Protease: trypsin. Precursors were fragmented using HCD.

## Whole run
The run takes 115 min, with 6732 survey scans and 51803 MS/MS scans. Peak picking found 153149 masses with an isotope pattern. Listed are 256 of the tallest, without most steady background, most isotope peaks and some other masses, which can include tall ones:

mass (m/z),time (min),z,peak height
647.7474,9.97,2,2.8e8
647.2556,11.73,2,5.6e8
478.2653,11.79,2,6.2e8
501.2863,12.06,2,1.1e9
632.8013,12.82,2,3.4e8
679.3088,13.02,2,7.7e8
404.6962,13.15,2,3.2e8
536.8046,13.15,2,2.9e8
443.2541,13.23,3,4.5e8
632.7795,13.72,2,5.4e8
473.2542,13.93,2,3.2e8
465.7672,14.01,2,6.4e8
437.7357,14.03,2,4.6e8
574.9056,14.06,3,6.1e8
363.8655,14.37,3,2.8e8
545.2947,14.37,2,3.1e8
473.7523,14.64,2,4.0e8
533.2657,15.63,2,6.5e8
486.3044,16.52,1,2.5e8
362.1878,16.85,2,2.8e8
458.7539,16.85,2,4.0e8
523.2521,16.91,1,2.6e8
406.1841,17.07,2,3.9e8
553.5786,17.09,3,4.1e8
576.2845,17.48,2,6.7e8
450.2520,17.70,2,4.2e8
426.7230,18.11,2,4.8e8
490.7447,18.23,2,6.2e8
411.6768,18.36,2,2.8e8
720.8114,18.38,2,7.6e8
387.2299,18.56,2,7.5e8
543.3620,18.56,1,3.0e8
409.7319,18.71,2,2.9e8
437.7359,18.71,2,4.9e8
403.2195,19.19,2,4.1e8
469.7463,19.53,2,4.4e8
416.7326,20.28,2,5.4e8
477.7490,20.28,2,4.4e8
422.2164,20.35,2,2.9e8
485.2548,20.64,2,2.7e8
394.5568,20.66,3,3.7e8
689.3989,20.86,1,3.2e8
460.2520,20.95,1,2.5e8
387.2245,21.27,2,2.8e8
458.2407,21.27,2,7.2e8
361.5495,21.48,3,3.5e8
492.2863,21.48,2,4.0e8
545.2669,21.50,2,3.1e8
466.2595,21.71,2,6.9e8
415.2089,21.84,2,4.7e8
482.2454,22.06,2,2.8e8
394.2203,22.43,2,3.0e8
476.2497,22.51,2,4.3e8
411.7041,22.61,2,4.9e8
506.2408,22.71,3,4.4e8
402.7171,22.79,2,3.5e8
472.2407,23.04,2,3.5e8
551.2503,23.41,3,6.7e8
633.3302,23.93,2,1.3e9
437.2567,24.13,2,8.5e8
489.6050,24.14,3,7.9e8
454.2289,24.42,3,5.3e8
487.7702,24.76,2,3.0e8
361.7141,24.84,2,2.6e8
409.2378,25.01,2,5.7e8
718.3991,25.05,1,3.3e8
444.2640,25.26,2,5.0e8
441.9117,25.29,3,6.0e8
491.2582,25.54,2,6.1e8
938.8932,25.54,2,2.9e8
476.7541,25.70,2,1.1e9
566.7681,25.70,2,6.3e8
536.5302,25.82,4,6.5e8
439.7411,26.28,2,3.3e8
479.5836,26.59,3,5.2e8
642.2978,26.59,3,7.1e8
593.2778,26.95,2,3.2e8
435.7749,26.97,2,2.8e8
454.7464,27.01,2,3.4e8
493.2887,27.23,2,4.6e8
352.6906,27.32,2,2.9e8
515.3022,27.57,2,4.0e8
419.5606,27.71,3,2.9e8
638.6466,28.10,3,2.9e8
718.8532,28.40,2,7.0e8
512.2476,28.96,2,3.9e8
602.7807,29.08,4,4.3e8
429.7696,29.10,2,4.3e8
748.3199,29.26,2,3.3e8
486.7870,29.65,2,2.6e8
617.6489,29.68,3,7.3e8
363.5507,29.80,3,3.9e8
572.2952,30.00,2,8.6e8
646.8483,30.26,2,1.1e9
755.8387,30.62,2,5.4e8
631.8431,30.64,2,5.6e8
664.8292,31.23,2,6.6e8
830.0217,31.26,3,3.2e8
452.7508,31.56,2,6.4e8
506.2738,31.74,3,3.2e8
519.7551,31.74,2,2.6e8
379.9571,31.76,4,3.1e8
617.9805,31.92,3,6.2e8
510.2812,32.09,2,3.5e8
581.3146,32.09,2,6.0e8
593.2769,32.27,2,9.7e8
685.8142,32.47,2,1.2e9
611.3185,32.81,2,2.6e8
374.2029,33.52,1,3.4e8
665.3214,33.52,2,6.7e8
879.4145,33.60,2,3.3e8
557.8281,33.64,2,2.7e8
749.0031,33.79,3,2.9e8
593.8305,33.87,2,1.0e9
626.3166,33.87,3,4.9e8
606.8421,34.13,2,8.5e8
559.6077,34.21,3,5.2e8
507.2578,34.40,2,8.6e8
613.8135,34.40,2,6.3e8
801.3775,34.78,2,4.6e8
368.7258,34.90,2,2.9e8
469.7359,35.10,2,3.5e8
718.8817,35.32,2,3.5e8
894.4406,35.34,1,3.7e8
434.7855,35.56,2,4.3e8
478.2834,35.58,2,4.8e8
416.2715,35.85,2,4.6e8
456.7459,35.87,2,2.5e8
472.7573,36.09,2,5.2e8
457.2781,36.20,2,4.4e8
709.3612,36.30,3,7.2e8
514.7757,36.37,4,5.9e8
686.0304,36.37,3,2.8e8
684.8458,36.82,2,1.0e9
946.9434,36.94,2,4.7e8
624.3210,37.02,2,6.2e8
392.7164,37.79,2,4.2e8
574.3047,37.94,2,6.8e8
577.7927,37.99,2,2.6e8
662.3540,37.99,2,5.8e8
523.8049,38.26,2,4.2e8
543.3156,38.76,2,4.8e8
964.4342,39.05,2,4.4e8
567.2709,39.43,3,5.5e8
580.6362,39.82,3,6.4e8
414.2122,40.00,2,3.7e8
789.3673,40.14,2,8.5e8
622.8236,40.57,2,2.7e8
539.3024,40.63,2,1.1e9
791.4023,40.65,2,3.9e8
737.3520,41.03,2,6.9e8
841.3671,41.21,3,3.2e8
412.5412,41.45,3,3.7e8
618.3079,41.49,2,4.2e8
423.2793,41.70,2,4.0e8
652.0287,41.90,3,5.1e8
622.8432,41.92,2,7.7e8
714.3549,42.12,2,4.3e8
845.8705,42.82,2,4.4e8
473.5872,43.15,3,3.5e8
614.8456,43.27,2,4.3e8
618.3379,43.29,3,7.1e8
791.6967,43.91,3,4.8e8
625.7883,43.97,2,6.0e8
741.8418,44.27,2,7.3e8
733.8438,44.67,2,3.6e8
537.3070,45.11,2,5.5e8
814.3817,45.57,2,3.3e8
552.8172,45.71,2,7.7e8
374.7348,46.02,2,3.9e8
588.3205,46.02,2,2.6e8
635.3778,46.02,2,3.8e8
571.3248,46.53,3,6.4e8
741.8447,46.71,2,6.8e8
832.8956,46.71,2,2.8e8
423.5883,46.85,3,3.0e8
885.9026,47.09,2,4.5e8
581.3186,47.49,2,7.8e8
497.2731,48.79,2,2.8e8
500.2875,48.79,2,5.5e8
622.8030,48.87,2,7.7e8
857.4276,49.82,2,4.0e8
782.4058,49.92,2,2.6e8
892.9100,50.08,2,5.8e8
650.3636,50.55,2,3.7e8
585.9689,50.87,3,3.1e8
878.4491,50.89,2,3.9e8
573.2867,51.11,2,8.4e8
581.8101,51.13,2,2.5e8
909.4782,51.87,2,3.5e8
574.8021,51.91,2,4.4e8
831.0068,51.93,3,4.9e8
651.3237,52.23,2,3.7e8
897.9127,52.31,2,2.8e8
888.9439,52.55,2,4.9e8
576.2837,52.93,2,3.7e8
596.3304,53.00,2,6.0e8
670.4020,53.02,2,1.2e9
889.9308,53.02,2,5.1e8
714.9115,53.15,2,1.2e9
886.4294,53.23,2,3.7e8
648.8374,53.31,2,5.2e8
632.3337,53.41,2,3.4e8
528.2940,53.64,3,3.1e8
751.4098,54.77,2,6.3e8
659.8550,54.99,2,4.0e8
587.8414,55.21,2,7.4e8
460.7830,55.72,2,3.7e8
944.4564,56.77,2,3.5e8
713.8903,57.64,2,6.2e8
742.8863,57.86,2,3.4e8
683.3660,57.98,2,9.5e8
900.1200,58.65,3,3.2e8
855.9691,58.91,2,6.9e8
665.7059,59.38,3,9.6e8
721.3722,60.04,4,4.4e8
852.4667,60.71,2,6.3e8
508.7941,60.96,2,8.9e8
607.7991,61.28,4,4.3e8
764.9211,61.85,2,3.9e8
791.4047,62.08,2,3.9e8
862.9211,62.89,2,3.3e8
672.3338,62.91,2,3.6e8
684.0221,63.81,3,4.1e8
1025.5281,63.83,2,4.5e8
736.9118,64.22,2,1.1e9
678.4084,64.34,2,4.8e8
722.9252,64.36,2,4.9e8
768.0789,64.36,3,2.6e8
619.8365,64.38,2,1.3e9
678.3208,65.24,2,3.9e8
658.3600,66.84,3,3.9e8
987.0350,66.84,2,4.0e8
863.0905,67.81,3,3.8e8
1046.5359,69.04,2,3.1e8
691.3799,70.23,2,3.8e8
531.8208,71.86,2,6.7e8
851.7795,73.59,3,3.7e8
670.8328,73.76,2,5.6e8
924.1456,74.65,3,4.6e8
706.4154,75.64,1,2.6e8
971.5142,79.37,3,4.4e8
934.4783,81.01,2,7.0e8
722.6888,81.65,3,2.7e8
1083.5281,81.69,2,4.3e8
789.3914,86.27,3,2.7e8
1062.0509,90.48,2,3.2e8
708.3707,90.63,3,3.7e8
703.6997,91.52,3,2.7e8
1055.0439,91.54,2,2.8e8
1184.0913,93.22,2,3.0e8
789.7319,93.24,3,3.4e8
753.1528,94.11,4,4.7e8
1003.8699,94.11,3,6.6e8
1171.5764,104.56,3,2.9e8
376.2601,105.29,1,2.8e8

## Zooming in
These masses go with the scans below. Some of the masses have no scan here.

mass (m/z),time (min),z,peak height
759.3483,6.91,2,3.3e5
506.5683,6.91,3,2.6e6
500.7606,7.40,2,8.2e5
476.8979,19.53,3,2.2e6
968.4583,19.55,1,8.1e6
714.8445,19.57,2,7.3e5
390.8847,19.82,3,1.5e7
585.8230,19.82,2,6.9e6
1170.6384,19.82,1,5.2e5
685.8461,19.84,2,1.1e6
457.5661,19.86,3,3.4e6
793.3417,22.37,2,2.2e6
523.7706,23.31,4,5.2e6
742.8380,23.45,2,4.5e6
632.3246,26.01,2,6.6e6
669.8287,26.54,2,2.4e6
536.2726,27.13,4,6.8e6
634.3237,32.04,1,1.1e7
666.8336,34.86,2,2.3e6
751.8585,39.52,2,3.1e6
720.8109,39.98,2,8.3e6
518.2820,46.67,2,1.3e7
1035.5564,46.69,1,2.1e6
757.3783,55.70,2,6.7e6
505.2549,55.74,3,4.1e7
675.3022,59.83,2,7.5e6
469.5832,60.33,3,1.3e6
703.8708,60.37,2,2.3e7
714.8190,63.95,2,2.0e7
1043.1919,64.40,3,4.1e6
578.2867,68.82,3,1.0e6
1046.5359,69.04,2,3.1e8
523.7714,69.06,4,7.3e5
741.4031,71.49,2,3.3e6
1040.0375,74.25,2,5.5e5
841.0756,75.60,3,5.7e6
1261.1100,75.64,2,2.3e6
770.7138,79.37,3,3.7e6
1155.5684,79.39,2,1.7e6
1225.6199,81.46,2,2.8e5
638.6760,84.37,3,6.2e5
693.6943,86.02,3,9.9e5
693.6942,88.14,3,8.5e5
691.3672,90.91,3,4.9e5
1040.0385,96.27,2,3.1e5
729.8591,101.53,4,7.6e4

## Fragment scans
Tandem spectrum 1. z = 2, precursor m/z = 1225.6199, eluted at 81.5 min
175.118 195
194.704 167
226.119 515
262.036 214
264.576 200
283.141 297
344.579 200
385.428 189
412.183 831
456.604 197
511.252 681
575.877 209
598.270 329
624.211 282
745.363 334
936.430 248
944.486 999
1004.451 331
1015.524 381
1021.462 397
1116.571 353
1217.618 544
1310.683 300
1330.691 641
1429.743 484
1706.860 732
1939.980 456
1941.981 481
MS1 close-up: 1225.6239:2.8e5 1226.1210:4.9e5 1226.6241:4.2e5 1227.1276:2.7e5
Peak labels:
944.486 → y8
1015.524 → y9
1116.571 → y10
1217.618 → y11
1330.691 → y12
1939.980 → y17
226.119 → b2
283.141 → b3
412.183 → b4
511.252 → b5
1021.462 → b9
Interpretation: PQGEVSFFEVLTTAPFSHELSK (confident)

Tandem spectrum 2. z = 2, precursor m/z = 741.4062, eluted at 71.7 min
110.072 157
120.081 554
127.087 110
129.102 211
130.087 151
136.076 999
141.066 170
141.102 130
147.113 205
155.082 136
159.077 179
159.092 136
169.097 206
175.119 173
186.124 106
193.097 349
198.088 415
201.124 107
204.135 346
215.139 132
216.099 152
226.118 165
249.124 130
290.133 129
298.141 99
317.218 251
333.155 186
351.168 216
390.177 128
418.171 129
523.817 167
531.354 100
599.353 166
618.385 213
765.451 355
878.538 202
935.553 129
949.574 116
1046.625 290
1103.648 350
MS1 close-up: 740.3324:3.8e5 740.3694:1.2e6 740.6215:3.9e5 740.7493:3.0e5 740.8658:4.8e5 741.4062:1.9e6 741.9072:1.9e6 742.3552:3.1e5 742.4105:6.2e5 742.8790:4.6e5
Peak labels:
147.113 → y1
204.135 → y2
317.218 → y3
531.354 → y5
618.385 → y6
765.451 → y7
878.538 → y8
949.574 → y9
1046.625 → y10
523.817 → y10++
1103.648 → y11
159.077 → b2
216.099 → b3
129.102 → y1-H2O
130.087 → y1-NH3
186.124 → y2-H2O
141.066 → b2-H2O
198.088 → b3-H2O
418.171 → b5-H2O
127.087 → internal GP-CO
141.102 → internal PA-CO
155.082 → internal GP
169.097 → internal PA
215.139 → internal TL
226.118 → internal GPA
120.081 → imm(F)
136.076 → imm(Y)
Interpretation: GTGYGPALFSTLLGK (confident)

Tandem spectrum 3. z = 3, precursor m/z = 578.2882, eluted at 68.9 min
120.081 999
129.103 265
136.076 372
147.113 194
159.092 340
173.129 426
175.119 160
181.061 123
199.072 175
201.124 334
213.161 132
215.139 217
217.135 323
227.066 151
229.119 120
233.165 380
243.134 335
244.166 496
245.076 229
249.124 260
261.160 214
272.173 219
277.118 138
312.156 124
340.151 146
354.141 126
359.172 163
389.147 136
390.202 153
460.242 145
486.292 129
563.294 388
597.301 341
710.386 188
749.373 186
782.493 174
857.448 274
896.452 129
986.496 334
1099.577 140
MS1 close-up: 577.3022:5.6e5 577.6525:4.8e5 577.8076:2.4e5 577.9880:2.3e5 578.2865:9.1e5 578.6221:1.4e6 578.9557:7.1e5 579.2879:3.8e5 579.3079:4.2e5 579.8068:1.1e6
Peak labels:
147.113 → y1
244.166 → y2
460.242 → y4
597.301 → y5
710.386 → y6
857.448 → y7
986.496 → y8
1099.577 → y9
245.076 → b2
129.103 → y1-H2O
227.066 → b2-H2O
340.151 → b3-H2O
354.141 → internal HSE
390.202 → internal LEF
120.081 → imm(F)
Interpretation: EDLEFLEFLHSEPK (confident)

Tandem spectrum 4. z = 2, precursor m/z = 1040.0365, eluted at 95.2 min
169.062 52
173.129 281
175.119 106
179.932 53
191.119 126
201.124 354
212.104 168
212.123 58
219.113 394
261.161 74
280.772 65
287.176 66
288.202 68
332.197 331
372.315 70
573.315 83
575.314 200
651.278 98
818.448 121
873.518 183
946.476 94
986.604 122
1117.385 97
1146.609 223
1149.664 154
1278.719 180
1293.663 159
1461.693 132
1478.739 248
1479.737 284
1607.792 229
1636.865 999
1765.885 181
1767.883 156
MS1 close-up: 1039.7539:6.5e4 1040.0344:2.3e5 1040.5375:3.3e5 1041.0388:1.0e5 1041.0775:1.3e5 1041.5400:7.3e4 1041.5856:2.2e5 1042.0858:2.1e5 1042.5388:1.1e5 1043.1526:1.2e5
Peak labels:
175.119 → y1
288.202 → y2
575.314 → y5
946.476 → y8
1146.609 → y10
1293.663 → y11
1478.739 → y13
1607.792 → y14
1765.885 → y16
201.124 → b2
1461.693 → y13-NH3
173.129 → a2
1479.737 → y13 isotope
Interpretation: TVISAEGQFSLELEGTELR (confident)

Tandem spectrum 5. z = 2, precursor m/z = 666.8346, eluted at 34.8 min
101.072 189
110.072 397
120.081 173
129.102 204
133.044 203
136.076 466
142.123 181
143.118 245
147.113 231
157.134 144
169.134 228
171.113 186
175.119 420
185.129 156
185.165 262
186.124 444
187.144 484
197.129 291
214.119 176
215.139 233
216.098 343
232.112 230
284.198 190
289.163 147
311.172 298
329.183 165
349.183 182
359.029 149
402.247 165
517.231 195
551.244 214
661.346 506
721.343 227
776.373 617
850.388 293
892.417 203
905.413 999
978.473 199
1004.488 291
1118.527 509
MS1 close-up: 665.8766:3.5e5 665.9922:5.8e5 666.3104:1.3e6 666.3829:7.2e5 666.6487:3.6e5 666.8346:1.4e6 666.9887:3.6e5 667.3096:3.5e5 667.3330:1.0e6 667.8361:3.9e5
Peak labels:
175.119 → y1
289.163 → y2
402.247 → y3
661.346 → y5
776.373 → y6
905.413 → y7
1004.488 → y8
1118.527 → y9
215.139 → b2
329.183 → b3
197.129 → b2-H2O
311.172 → b3-H2O
187.144 → a2
186.124 → internal NV-CO
214.119 → internal NV
216.098 → internal TN
133.044 → imm(C(cam))
Interpretation: ITNVEDC[Carbamidomethyl]VLNR (confident)

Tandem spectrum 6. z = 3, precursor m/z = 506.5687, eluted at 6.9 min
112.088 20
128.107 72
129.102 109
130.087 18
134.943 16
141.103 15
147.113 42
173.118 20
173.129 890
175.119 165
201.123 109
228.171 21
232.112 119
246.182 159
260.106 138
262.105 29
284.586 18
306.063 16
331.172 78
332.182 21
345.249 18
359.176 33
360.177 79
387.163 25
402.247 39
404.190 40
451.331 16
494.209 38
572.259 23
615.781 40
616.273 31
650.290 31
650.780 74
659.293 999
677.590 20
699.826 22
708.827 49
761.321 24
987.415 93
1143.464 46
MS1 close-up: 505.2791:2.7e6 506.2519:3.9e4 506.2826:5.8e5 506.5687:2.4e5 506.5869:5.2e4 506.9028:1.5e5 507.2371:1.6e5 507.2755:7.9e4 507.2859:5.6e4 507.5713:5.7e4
Peak labels:
175.119 → y1
404.190 → y3
761.321 → y6
987.415 → y8
494.209 → y8++
572.259 → y9++
615.781 → y10++
659.293 → y11++
708.827 → y12++
201.123 → b2
387.163 → y3-NH3
650.290 → y11-H2O++
650.780 → y11-NH3++
699.826 → y12-H2O++
173.129 → a2
331.172 → internal SSR
112.088 → imm(R-NH3)
Interpretation: TVSSRPENNENDR (confident)

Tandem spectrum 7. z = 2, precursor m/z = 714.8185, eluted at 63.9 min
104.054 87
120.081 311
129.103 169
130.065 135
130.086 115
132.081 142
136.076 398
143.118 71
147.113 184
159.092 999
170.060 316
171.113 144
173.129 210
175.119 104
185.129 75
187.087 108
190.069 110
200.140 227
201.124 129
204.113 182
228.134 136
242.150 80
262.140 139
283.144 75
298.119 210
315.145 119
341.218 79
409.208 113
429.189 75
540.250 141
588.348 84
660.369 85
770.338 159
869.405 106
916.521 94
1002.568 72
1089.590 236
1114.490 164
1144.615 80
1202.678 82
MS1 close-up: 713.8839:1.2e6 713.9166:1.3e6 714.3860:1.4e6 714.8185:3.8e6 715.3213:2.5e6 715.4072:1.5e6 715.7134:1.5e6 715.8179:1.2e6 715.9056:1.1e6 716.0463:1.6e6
Peak labels:
147.113 → y1
262.140 → y2
409.208 → y3
540.250 → y4
770.338 → y6
869.405 → y7
1114.490 → y9
315.145 → b2
429.189 → b3
129.103 → y1-H2O
130.086 → y1-NH3
298.119 → b2-NH3
173.129 → internal VT-CO
201.124 → internal VT
104.054 → imm(M)
120.081 → imm(F)
159.092 → imm(W)
Interpretation: WQNMVTEMFDK (confident)

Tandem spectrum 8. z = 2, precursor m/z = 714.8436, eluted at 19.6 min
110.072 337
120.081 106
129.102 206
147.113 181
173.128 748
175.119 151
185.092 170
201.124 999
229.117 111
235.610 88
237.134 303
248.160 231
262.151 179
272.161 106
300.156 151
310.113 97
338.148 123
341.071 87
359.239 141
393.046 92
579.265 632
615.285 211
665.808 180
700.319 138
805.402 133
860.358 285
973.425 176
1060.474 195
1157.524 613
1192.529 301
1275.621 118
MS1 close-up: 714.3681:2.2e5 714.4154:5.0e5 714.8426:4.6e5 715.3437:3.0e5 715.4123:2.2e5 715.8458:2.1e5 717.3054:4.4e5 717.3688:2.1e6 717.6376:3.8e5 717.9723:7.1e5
Peak labels:
147.113 → y1
248.160 → y2
700.319 → y6
860.358 → y7
1060.474 → y9
1157.524 → y10
579.265 → y10++
201.124 → b2
272.161 → b3
129.102 → y1-H2O
173.128 → a2
185.092 → internal PS
110.072 → imm(H)
Interpretation: SLAPSIC[Carbamidomethyl]GHEETK (confident)

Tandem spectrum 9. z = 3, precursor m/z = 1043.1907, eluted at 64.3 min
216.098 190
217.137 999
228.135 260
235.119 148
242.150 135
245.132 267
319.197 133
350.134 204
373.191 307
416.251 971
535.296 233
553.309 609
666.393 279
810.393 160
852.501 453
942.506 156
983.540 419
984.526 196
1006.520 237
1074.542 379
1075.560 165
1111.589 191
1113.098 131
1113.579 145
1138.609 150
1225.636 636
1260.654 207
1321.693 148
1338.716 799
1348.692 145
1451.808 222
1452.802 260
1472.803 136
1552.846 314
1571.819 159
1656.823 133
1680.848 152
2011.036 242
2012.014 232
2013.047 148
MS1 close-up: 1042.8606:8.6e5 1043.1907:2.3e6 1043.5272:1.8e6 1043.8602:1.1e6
Peak labels:
319.197 → y3
416.251 → y4
553.309 → y5
666.393 → y6
852.501 → y8
983.540 → y9
1111.589 → y10
1225.636 → y11
1338.716 → y12
1451.808 → y13
1552.846 → y14
2012.014 → y19
1006.520 → y19++
1113.579 → y21++
245.132 → b2
373.191 → b3
535.296 → y5-H2O
1321.693 → y12-NH3
217.137 → a2
216.098 → internal QS
228.135 → internal LN
235.119 → internal HP
242.150 → internal IQ
1452.802 → y13 isotope
Interpretation: MIQSGNGDVTITN[Deamidated]DGATILNQMSVIHPTAK (leaning) / MIQSGN[Deamidated]GDVTITNDGATILNQMSVIHPTAK (doubtful) / MIQSGNGDVTITNDGATILNQMSVIHPTAK picked at isotope +1 (doubtful)
Deamidation and a 13C precursor both add about 1 Da.

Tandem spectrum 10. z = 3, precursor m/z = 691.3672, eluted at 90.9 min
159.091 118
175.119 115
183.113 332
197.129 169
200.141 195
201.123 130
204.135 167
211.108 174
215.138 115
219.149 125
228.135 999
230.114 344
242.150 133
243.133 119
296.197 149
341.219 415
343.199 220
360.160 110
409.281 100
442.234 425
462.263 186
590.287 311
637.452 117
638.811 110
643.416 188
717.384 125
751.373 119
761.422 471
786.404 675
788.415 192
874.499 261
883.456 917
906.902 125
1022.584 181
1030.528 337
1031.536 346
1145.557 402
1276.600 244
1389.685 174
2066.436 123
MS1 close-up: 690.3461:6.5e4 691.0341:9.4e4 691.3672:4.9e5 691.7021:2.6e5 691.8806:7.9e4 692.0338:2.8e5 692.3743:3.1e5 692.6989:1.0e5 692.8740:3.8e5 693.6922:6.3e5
Peak labels:
175.119 → y1
590.287 → y4
786.404 → y6
883.456 → y7
442.234 → y7++
1030.528 → y8
1145.557 → y9
1276.600 → y10
638.811 → y10++
1389.685 → y11
228.135 → b2
341.219 → b3
211.108 → b2-NH3
200.141 → a2
197.129 → internal PV
215.138 → internal LT
230.114 → internal TQ
242.150 → internal QL
343.199 → internal LTQ
360.160 → internal LMD
1031.536 → y8 isotope
Interpretation: LNLLTQLMDFPPVHMFR (confident)

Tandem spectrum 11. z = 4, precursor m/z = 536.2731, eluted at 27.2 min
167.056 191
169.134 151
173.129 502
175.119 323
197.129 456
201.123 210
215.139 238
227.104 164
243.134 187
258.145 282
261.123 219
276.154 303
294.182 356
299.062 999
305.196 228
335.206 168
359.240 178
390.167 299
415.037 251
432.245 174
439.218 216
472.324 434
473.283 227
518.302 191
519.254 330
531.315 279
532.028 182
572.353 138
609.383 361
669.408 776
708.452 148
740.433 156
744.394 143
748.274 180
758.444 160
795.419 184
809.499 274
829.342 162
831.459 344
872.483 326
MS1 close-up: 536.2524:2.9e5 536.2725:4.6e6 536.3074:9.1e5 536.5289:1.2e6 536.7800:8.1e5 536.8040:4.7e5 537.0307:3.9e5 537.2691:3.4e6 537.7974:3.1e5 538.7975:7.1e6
Peak labels: no assignments
Interpretation: no confident match
Some peaks fit a peptide that may have been co-isolated: QIQEHEQNTPETVHLIAR [z=4] - y1 175.119, y3 359.240, y4 472.324, y5 609.383, y6 708.452, y7 809.499

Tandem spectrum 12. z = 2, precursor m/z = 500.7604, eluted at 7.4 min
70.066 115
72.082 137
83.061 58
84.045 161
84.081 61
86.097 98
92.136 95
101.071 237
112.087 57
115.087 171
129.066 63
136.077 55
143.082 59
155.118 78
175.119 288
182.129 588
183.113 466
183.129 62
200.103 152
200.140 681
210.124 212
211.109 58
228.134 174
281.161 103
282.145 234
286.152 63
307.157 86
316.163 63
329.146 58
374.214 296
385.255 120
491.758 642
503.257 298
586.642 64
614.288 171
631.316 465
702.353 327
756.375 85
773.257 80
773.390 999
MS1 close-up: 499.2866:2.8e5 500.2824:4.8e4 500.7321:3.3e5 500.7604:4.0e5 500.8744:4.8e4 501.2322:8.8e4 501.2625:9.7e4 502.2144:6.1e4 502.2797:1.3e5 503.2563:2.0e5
Peak labels:
175.119 → y1
374.214 → y3
503.257 → y4
631.316 → y5
316.163 → y5++
702.353 → y6
773.390 → y7
228.134 → b2
286.152 → y2-NH3
614.288 → y5-NH3
307.157 → y5-H2O++
210.124 → b2-H2O
211.109 → b2-NH3
281.161 → b3-H2O
282.145 → b3-NH3
101.071 → a1
200.140 → a2
491.758 → parent-H2O++
115.087 → internal AA-CO
143.082 → internal AA
200.103 → internal AQ
329.146 → internal AQE
72.082 → imm(V)
84.045 → imm(E-H2O)
112.087 → imm(R-NH3)
Interpretation: QVAAQEAQR (fairly confident)

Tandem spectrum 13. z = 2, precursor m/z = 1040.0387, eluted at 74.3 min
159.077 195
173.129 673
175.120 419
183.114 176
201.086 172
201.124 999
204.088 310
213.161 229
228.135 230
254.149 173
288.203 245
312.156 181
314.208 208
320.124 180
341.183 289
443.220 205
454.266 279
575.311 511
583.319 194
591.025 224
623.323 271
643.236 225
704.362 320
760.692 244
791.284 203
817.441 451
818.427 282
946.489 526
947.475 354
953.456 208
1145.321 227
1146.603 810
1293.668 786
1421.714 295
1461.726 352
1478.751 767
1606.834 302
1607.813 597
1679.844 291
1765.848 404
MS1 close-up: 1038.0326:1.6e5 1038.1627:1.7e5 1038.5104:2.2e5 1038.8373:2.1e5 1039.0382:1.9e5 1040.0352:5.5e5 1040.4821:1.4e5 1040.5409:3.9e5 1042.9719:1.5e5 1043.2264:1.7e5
The same precursor as scan 4, but 21 min earlier. Shared peaks include scan 4's y2, y5, y8, y10, y11, y13, y14 and y16.
Peak labels:
175.120 → y1
288.203 → y2
575.311 → y5
704.362 → y6
817.441 → y7
946.489 → y8
1146.603 → y10
1293.668 → y11
1421.714 → y12
1478.751 → y13
1607.813 → y14
1765.848 → y16
201.124 → b2
314.208 → b3
1461.726 → y13-NH3
183.114 → b2-H2O
454.266 → b5-H2O
173.129 → a2
159.077 → internal SA
201.086 → internal AE
213.161 → internal VI
Interpretation: TVISAEGQFSLELEGTELR (confident)

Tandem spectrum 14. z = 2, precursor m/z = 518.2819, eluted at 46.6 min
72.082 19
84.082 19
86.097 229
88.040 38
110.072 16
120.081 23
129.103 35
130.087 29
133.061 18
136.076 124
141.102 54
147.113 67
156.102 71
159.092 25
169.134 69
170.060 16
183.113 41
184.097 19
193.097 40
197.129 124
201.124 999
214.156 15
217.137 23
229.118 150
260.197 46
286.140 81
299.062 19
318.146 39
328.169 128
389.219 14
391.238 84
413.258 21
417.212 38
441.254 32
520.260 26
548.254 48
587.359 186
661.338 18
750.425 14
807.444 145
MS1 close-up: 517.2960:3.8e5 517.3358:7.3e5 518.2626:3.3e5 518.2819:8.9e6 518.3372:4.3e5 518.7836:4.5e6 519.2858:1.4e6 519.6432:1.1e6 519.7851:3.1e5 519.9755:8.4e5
Peak labels:
147.113 → y1
260.197 → y2
391.238 → y3
587.359 → y5
750.425 → y6
807.444 → y7
229.118 → b2
286.140 → b3
129.103 → y1-H2O
130.087 → y1-NH3
88.040 → a1
201.124 → a2
169.134 → internal PV-CO
197.129 → internal PV
318.146 → internal GYP
328.169 → internal PVM
417.212 → internal GYPV
441.254 → internal PVMI
72.082 → imm(V)
84.082 → imm(K-NH3)
86.097 → imm(L/I)
136.076 → imm(Y)
Interpretation: DIGYPVMIK (confident)

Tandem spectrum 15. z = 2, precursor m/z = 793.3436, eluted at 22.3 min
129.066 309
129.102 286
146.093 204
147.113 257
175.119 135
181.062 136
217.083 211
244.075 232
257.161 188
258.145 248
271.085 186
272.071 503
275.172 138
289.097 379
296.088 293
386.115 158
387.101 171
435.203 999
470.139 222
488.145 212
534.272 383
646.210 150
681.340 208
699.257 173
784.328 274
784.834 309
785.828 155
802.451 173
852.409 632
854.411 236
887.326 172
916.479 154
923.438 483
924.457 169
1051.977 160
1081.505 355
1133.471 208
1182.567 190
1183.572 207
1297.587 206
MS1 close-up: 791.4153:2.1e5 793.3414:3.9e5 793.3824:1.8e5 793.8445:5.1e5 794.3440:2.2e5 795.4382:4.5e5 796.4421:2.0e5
Peak labels:
147.113 → y1
275.172 → y2
435.203 → y3
534.272 → y4
681.340 → y5
852.409 → y7
923.438 → y8
1081.505 → y10
1182.567 → y11
1297.587 → y12
289.097 → b2
129.102 → y1-H2O
257.161 → y2-H2O
258.145 → y2-NH3
271.085 → b2-H2O
272.071 → b2-NH3
386.115 → b3-H2O
387.101 → b3-NH3
488.145 → b4-NH3
646.210 → b6-NH3
887.326 → b9-H2O
1133.471 → b11-H2O
784.834 → parent-NH3++
129.066 → internal AG
217.083 → internal DT
1183.572 → y11 isotope
Interpretation: QC[Carbamidomethyl]DTGTAGNFVC[Carbamidomethyl]QK (confident)

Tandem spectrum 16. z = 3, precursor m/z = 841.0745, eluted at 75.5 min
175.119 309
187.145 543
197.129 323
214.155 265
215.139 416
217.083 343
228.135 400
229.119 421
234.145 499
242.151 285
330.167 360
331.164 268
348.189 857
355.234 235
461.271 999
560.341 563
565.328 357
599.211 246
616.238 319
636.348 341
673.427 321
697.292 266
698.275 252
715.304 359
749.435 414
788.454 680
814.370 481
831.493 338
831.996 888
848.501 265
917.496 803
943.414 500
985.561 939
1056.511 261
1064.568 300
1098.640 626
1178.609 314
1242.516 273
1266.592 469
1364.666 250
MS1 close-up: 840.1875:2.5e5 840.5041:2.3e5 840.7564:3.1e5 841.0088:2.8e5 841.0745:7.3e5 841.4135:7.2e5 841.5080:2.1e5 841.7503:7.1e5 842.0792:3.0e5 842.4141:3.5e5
Peak labels:
234.145 → y2
348.189 → y3
461.271 → y4
560.341 → y5
673.427 → y6
788.454 → y7
917.496 → y8
1064.568 → y9
1178.609 → y10
1364.666 → y12
616.238 → b8
715.304 → b9
814.370 → b10
943.414 → b11
331.164 → y3-NH3
599.211 → b8-NH3
697.292 → b9-H2O
698.275 → b9-NH3
187.145 → internal LT-CO
197.129 → internal LT-H2O
215.139 → internal LT
217.083 → internal TD
228.135 → internal LN
229.119 → internal EV
330.167 → internal LTD
Interpretation: GGGGSGNEVVELTDANFEDLVLNSK (confident)

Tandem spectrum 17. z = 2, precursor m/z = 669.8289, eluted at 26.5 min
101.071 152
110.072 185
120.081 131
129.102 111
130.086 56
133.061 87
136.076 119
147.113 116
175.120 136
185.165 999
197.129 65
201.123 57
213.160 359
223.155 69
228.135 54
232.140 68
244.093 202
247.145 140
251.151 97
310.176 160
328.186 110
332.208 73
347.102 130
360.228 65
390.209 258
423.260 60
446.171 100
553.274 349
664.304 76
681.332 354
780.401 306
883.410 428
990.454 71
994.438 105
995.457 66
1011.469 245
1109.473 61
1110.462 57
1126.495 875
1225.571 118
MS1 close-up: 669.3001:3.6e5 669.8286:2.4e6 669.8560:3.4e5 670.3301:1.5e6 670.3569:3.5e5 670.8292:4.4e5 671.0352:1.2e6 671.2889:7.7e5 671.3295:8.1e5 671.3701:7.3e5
Peak labels:
175.120 → y1
232.140 → y2
390.209 → y4
553.274 → y5
681.332 → y6
780.401 → y7
883.410 → y8
1011.469 → y9
1126.495 → y10
1225.571 → y11
213.160 → b2
328.186 → b3
664.304 → y6-NH3
994.438 → y9-NH3
1109.473 → y10-NH3
310.176 → b3-H2O
185.165 → a2
228.135 → internal VQ
244.093 → internal DQ
347.102 → internal DQC
446.171 → internal VDQC
101.071 → imm(Q)
136.076 → imm(Y)
Interpretation: IVDQCVQYGTGR (confident)

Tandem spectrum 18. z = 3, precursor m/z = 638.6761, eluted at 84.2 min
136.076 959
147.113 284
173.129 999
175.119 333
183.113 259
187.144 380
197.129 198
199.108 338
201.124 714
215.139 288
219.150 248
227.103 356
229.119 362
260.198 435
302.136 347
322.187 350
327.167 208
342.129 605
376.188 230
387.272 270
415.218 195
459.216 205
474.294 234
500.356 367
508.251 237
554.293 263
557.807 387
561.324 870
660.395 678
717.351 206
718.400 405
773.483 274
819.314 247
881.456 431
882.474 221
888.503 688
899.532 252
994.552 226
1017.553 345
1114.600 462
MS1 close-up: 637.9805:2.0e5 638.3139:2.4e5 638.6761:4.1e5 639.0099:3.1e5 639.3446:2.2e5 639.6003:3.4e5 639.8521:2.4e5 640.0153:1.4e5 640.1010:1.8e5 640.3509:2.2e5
Peak labels:
147.113 → y1
260.198 → y2
474.294 → y4
561.324 → y5
660.395 → y6
773.483 → y7
888.503 → y8
1017.553 → y9
1114.600 → y10
557.807 → y10++
201.124 → b2
459.216 → b5
322.187 → y6-NH3++
183.113 → b2-H2O
554.293 → b6-H2O
173.129 → a2
199.108 → internal PE-CO
227.103 → internal PE
229.119 → internal LD
302.136 → internal VSD
342.129 → internal DPE
415.218 → internal DLVS
Interpretation: TVGNSLLDPEDLVSDVLK (confident)

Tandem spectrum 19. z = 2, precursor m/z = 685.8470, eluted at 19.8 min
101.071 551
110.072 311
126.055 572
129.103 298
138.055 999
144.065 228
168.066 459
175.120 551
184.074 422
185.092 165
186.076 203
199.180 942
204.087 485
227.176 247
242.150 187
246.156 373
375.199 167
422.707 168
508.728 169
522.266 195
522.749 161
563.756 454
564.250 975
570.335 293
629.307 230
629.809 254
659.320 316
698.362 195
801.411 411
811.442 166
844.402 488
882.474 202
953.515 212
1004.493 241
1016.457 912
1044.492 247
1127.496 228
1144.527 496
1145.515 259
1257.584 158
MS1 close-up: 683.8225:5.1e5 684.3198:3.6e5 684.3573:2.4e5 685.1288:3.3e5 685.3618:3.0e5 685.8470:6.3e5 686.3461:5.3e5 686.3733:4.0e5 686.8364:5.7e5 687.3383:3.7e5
Peak labels:
175.120 → y1
246.156 → y2
375.199 → y3
522.266 → y4
659.320 → y5
844.402 → y7
422.707 → y7++
1016.457 → y9
508.728 → y9++
1144.527 → y10
1257.584 → y11
629.307 → y11++
227.176 → b2
1127.496 → y10-NH3
563.756 → y10-H2O++
564.250 → y10-NH3++
199.180 → a2
242.150 → internal LQ
101.071 → imm(Q)
110.072 → imm(H)
629.809 → y11++ isotope
Interpretation: ILQGDGQHFEAR (confident)

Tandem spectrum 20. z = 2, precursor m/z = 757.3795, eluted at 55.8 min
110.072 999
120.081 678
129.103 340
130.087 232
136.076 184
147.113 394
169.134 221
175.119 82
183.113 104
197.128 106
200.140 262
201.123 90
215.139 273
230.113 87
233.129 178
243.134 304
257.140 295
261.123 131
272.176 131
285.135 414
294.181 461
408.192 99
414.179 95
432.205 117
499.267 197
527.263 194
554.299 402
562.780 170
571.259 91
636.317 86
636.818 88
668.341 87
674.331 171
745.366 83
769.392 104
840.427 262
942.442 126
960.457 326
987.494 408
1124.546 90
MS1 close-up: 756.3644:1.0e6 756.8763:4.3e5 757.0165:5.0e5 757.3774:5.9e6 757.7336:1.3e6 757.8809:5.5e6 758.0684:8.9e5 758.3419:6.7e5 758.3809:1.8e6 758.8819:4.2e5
Peak labels:
147.113 → y1
294.181 → y2
554.299 → y4
668.341 → y5
769.392 → y6
840.427 → y7
987.494 → y8
1124.546 → y9
562.780 → y9++
636.317 → y10++
243.134 → b2
527.263 → b4
674.331 → b5
745.366 → b6
960.457 → b8
129.103 → y1-H2O
130.087 → y1-NH3
942.442 → b8-H2O
215.139 → a2
499.267 → a4
233.129 → internal PY-CO
257.140 → internal FH-CO
261.123 → internal PY
285.135 → internal FH
408.192 → internal PYF
414.179 → internal EFH
432.205 → internal FHF
110.072 → imm(H)
120.081 → imm(F)
136.076 → imm(Y)
636.818 → y10++ isotope
Interpretation: IEFHFATNPYFK (confident)

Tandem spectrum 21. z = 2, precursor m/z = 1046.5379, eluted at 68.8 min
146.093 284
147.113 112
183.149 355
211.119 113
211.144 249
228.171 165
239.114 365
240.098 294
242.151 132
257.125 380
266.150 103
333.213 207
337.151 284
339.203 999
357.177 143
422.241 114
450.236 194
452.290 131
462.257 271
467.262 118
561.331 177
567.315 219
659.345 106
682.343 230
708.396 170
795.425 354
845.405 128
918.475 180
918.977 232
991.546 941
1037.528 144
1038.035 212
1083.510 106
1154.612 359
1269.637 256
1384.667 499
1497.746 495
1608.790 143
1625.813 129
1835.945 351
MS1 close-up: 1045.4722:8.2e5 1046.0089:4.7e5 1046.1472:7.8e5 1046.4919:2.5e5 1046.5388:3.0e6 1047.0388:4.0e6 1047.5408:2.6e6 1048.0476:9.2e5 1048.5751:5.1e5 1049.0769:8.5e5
Peak labels:
147.113 → y1
333.213 → y3
462.257 → y4
561.331 → y5
795.425 → y7
991.546 → y9
1154.612 → y10
1269.637 → y11
1497.746 → y13
1625.813 → y14
1835.945 → y16
918.475 → y16++
257.125 → b2
467.262 → b4
1384.667 → b12
228.171 → y2-H2O
1608.790 → y14-NH3
239.114 → b2-H2O
240.098 → b2-NH3
337.151 → b3-NH3
450.236 → b4-NH3
1083.510 → b9-H2O
1037.528 → parent-H2O++
183.149 → internal PL-CO
211.144 → internal PL
242.151 → internal LQ
339.203 → internal QPL
357.177 → internal QLD
452.290 → internal PLQL
567.315 → internal PLQLD
659.345 → internal PVSFVE
682.343 → internal PLQLDD
918.977 → y16++ isotope
1038.035 → parent-H2O++ isotope
Interpretation: QQPLQLDDYPVSFVESVK (confident)

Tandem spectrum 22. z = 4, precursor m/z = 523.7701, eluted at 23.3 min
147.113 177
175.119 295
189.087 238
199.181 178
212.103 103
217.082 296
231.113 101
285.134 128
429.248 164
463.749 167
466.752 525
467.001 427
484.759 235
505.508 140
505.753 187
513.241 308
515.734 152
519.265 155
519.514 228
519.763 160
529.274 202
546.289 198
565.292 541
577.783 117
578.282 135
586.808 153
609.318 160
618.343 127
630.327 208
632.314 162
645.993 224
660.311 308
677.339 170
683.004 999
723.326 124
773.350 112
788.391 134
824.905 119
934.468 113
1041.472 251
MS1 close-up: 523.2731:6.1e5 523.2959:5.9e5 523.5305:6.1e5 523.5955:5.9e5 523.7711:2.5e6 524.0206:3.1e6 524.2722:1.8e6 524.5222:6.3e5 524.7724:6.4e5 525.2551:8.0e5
Peak labels: no assignments
Interpretation: no peptide assigned

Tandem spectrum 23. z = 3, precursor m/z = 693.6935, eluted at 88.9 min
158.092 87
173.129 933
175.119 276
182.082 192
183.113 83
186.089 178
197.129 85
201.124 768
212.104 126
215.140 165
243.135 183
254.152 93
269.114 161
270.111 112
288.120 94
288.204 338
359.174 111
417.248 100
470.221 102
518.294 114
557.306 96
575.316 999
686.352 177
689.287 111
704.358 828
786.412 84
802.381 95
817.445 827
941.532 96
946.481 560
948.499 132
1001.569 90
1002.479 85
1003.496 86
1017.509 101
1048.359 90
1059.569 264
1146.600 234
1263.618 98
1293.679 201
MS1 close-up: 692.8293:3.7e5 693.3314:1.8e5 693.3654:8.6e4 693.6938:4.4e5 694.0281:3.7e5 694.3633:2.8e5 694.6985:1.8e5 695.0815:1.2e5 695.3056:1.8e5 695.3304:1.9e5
Same neutral mass as scan 4, in a different charge state, but 6 min earlier. Recurring here: scan 4's b2, y1, y2, y5, y8, y10 and y11.
Peak labels:
175.119 → y1
288.204 → y2
417.248 → y3
518.294 → y4
575.316 → y5
704.358 → y6
817.445 → y7
946.481 → y8
1059.569 → y9
1146.600 → y10
1293.679 → y11
201.124 → b2
158.092 → y1-NH3
557.306 → y5-H2O
686.352 → y6-H2O
183.113 → b2-H2O
173.129 → a2
186.089 → internal GQ
215.140 → internal LE-CO
243.135 → internal LE
270.111 → internal SAE-H2O
288.120 → internal SAE
Interpretation: TVISAEGQFSLELEGTELR (confident)

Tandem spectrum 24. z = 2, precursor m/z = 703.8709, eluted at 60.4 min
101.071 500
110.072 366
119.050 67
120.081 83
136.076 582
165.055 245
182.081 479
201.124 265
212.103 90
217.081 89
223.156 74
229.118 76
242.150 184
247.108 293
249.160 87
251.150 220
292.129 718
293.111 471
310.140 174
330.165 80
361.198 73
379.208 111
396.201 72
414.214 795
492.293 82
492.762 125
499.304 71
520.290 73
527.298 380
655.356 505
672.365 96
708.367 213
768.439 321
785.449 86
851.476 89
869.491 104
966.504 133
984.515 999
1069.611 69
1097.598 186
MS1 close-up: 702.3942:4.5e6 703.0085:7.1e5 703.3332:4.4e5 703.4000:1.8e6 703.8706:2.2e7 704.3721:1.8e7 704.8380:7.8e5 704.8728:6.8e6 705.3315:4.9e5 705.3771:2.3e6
Peak labels:
182.081 → y1
310.140 → y2
414.214 → b3
527.298 → b4
655.356 → b5
768.439 → b6
869.491 → b7
984.515 → b8
492.762 → b8++
1097.598 → b9
292.129 → y2-H2O
293.111 → y2-NH3
396.201 → b3-H2O
851.476 → b7-H2O
966.504 → b8-H2O
249.160 → a2
499.304 → a4
1069.611 → a9
201.124 → internal DI-CO
217.081 → internal TD
223.156 → internal IH-CO
229.118 → internal DI
242.150 → internal LQ
251.150 → internal IH
330.165 → internal LTD
379.208 → internal HLQ
492.293 → internal IHLQ
101.071 → imm(Q)
110.072 → imm(H)
136.076 → imm(Y)
Interpretation: YIHLQLTDIQY (confident)

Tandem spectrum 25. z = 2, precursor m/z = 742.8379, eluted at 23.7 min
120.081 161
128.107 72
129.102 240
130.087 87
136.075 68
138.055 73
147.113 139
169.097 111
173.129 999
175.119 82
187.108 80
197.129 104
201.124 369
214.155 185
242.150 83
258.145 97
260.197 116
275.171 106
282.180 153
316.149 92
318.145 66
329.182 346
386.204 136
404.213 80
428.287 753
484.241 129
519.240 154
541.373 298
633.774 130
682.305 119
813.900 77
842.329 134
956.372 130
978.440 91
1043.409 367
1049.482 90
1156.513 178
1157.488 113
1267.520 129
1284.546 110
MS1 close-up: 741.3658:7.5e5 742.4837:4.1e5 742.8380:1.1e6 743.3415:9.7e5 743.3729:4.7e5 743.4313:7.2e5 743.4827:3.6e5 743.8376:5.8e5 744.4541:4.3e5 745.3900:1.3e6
Peak labels:
147.113 → y1
275.171 → y2
404.213 → y3
519.240 → y4
682.305 → y5
842.329 → y6
956.372 → y7
1043.409 → y8
1284.546 → y10
201.124 → b2
329.182 → b3
129.102 → y1-H2O
130.087 → y1-NH3
258.145 → y2-NH3
386.204 → y3-H2O
1267.520 → y10-NH3
633.774 → y10-H2O++
173.129 → a2
214.155 → internal QL-CO
242.150 → internal QL
136.075 → imm(Y)
Interpretation: TVQLSNC[Carbamidomethyl]YDEQK (confident)

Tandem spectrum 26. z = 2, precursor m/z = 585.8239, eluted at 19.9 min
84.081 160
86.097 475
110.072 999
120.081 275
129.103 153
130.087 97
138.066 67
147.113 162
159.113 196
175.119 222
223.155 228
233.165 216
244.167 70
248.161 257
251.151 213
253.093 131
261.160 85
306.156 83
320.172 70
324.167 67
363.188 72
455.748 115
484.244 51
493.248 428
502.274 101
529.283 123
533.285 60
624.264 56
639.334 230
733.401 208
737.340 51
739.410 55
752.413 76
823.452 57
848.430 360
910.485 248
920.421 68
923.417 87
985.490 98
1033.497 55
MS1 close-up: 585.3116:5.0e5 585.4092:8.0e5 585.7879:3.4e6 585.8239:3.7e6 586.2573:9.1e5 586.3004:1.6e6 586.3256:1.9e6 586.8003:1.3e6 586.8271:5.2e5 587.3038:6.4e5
Peak labels:
175.119 → y1
502.274 → y4
639.334 → y5
320.172 → y5++
752.413 → y6
823.452 → y7
910.485 → y8
455.748 → y8++
529.283 → y9++
261.160 → b2
233.165 → a2
86.097 → imm(L/I)
110.072 → imm(H)
120.081 → imm(F)
Interpretation: IFSALHQAQR (confident)
Likely interfering peptide: HLEDELADTK [z=2] - y1 147.113, y2 248.161, b2 251.151, y3 363.188, b5 624.264, y8 920.421, b8 923.417

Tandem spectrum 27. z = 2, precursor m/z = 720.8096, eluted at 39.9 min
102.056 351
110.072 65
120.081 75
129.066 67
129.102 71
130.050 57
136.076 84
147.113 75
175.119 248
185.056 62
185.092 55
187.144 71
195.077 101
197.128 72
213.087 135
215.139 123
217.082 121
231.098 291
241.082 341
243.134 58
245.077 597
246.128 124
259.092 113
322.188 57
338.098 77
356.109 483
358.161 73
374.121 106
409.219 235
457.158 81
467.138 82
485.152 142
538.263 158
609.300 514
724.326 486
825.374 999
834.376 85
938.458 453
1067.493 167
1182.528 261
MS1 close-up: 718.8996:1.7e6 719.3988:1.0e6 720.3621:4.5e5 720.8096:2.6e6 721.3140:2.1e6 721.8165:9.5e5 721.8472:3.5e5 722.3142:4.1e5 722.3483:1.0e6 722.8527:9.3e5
Peak labels:
175.119 → y1
322.188 → y2
409.219 → y3
538.263 → y4
609.300 → y5
724.326 → y6
825.374 → y7
938.458 → y8
1067.493 → y9
1182.528 → y10
259.092 → b2
374.121 → b3
241.082 → b2-H2O
356.109 → b3-H2O
485.152 → b4-H2O
102.056 → a1
231.098 → a2
187.144 → internal LT-CO
197.128 → internal LT-H2O
215.139 → internal LT
217.082 → internal TD
243.134 → internal EL
245.077 → internal ED
358.161 → internal DEL
120.081 → imm(F)
Interpretation: EEDELTDAESFR (confident)

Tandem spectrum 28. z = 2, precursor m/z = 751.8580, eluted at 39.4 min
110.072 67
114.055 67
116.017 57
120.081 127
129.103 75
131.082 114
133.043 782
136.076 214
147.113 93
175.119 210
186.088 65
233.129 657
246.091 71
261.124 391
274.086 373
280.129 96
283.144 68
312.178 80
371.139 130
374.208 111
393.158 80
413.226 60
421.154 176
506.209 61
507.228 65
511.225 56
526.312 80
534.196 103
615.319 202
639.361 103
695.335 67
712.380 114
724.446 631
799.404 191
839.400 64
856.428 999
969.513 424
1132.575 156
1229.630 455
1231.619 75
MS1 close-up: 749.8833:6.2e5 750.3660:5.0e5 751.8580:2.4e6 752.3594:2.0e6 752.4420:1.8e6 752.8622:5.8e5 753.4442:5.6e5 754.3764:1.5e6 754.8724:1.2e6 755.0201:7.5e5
Peak labels:
175.119 → y1
312.178 → y2
413.226 → y3
526.312 → y4
712.380 → y6
799.404 → y7
856.428 → y8
969.513 → y9
1132.575 → y10
1229.630 → y11
615.319 → y11++
695.335 → y12++
114.055 → b1
274.086 → b2
371.139 → b3
839.400 → y8-NH3
246.091 → a2
233.129 → internal PY-CO
261.124 → internal PY
374.208 → internal PYL
421.154 → internal C[Carbamidomethyl]PY
110.072 → imm(H)
133.043 → imm(C(cam))
136.076 → imm(Y)
Interpretation: [Acetyl]-AC[Carbamidomethyl]PYLGSGELTHR (confident)

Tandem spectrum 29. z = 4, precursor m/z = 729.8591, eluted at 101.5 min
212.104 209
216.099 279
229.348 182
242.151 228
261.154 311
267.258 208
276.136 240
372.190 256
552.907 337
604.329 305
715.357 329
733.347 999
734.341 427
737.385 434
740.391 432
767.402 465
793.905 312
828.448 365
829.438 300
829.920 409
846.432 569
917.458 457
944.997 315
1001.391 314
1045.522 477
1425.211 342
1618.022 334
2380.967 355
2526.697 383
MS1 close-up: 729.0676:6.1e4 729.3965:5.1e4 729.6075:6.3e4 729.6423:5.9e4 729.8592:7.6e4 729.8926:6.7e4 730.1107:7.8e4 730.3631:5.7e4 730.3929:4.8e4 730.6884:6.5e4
Peak labels: no assignments
Interpretation: not identified

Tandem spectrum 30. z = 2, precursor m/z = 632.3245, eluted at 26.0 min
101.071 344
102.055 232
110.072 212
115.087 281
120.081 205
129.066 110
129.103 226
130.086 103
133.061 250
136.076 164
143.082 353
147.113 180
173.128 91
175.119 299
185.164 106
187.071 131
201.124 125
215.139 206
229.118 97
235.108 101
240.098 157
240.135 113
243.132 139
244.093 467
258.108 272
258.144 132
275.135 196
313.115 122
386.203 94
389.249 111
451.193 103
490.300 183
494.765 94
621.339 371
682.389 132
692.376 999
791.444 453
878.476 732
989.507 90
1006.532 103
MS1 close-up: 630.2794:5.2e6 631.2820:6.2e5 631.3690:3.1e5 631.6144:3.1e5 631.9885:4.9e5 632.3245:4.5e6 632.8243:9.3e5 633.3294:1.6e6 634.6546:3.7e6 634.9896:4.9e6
Peak labels:
175.119 → y1
389.249 → y3
490.300 → y4
621.339 → y5
692.376 → y6
791.444 → y7
878.476 → y8
1006.532 → y9
143.082 → b2
258.108 → b3
989.507 → y9-NH3
494.765 → y9-H2O++
240.098 → b3-H2O
115.087 → a2
187.071 → internal AD
215.139 → internal TI
240.135 → internal SVA-H2O
244.093 → internal DQ
258.144 → internal SVA
386.203 → internal QSVA
101.071 → imm(Q)
Interpretation: AADQSVAMTTIR (confident)

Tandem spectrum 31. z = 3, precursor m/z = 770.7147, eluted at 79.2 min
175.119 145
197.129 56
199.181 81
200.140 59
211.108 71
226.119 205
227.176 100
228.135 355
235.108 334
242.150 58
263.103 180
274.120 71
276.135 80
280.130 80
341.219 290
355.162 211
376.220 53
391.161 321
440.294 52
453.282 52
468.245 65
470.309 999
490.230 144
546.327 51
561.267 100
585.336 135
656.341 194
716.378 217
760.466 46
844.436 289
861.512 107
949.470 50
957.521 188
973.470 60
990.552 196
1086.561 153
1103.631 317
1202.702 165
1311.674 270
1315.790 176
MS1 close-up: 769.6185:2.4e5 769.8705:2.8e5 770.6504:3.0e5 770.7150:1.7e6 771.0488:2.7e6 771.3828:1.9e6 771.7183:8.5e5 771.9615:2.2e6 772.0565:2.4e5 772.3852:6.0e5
Peak labels:
175.119 → y1
470.309 → y4
585.336 → y5
716.378 → y6
844.436 → y7
957.521 → y8
1086.561 → y9
1311.674 → y11
656.341 → y11++
263.103 → b2
391.161 → b3
490.230 → b4
561.267 → b5
453.282 → y4-NH3
235.108 → a2
197.129 → internal PV
200.140 → internal QV-CO
226.119 → internal PQ
228.135 → internal QV
242.150 → internal LQ
276.135 → internal FQ
355.162 → internal PQE
468.245 → internal PQEL
Interpretation: DFQVAFGSFPQELQMDPVVR (confident)

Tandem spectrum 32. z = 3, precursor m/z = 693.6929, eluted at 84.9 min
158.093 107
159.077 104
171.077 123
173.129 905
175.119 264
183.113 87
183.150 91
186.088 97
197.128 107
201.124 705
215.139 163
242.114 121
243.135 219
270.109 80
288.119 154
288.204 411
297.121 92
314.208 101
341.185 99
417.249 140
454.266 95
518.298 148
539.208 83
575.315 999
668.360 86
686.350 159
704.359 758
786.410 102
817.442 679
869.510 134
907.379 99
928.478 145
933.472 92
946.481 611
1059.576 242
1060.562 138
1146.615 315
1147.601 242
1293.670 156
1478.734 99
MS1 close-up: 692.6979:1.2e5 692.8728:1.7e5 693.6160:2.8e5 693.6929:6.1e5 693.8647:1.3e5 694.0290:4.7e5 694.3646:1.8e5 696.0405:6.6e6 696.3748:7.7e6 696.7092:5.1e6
Same neutral mass as scan 4, at another charge, but 10 min earlier. Recurring here: that scan's b2, y1, y2, y5, y8, y10, y11 and y13.
Peak labels:
175.119 → y1
288.204 → y2
417.249 → y3
518.298 → y4
575.315 → y5
704.359 → y6
817.442 → y7
946.481 → y8
1059.576 → y9
1146.615 → y10
1293.670 → y11
1478.734 → y13
201.124 → b2
314.208 → b3
786.410 → b8
933.472 → b9
158.093 → y1-NH3
686.350 → y6-H2O
928.478 → y8-H2O
183.113 → b2-H2O
454.266 → b5-H2O
173.129 → a2
159.077 → internal SA
186.088 → internal GQ
215.139 → internal LE-CO
243.135 → internal LE
270.109 → internal SAE-H2O
288.119 → internal SAE
Interpretation: TVISAEGQFSLELEGTELR (confident)

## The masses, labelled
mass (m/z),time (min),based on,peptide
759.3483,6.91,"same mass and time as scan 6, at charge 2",TVSSRPENNENDR
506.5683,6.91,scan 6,TVSSRPENNENDR
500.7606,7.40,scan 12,QVAAQEAQR
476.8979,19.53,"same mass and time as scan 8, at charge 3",SLAPSIC[Carbamidomethyl]GHEETK
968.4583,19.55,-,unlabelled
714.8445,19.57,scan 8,SLAPSIC[Carbamidomethyl]GHEETK
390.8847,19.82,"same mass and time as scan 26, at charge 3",IFSALHQAQR
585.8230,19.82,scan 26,IFSALHQAQR
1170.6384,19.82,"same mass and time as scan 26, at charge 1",IFSALHQAQR
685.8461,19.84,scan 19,ILQGDGQHFEAR
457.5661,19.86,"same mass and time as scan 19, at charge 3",ILQGDGQHFEAR
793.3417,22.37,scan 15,QC[Carbamidomethyl]DTGTAGNFVC[Carbamidomethyl]QK
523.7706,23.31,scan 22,unlabelled
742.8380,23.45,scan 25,TVQLSNC[Carbamidomethyl]YDEQK
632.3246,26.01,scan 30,AADQSVAMTTIR
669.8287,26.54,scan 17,IVDQCVQYGTGR
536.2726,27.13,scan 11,unlabelled
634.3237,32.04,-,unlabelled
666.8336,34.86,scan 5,ITNVEDC[Carbamidomethyl]VLNR
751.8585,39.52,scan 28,[Acetyl]-AC[Carbamidomethyl]PYLGSGELTHR
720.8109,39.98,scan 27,EEDELTDAESFR
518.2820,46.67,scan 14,DIGYPVMIK
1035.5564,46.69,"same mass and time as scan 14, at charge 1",DIGYPVMIK
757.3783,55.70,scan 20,IEFHFATNPYFK
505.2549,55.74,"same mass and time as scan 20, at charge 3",IEFHFATNPYFK
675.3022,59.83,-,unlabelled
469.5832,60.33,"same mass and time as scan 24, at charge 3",YIHLQLTDIQY
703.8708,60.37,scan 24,YIHLQLTDIQY
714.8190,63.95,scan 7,WQNMVTEMFDK
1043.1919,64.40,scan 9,MIQSGNGDVTITN[Deamidated]DGATILNQMSVIHPTAK (uncertain)
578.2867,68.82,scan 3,EDLEFLEFLHSEPK
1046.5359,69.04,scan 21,QQPLQLDDYPVSFVESVK
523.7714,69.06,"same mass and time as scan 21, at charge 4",QQPLQLDDYPVSFVESVK
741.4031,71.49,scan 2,GTGYGPALFSTLLGK
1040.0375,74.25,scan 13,TVISAEGQFSLELEGTELR
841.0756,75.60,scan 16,GGGGSGNEVVELTDANFEDLVLNSK
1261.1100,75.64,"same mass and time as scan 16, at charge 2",GGGGSGNEVVELTDANFEDLVLNSK
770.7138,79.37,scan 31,DFQVAFGSFPQELQMDPVVR
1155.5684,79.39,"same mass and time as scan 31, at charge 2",DFQVAFGSFPQELQMDPVVR
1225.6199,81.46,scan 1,PQGEVSFFEVLTTAPFSHELSK
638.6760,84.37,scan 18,TVGNSLLDPEDLVSDVLK
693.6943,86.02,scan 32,TVISAEGQFSLELEGTELR
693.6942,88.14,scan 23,TVISAEGQFSLELEGTELR
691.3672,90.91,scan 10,LNLLTQLMDFPPVHMFR
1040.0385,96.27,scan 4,TVISAEGQFSLELEGTELR
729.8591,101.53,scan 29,unlabelled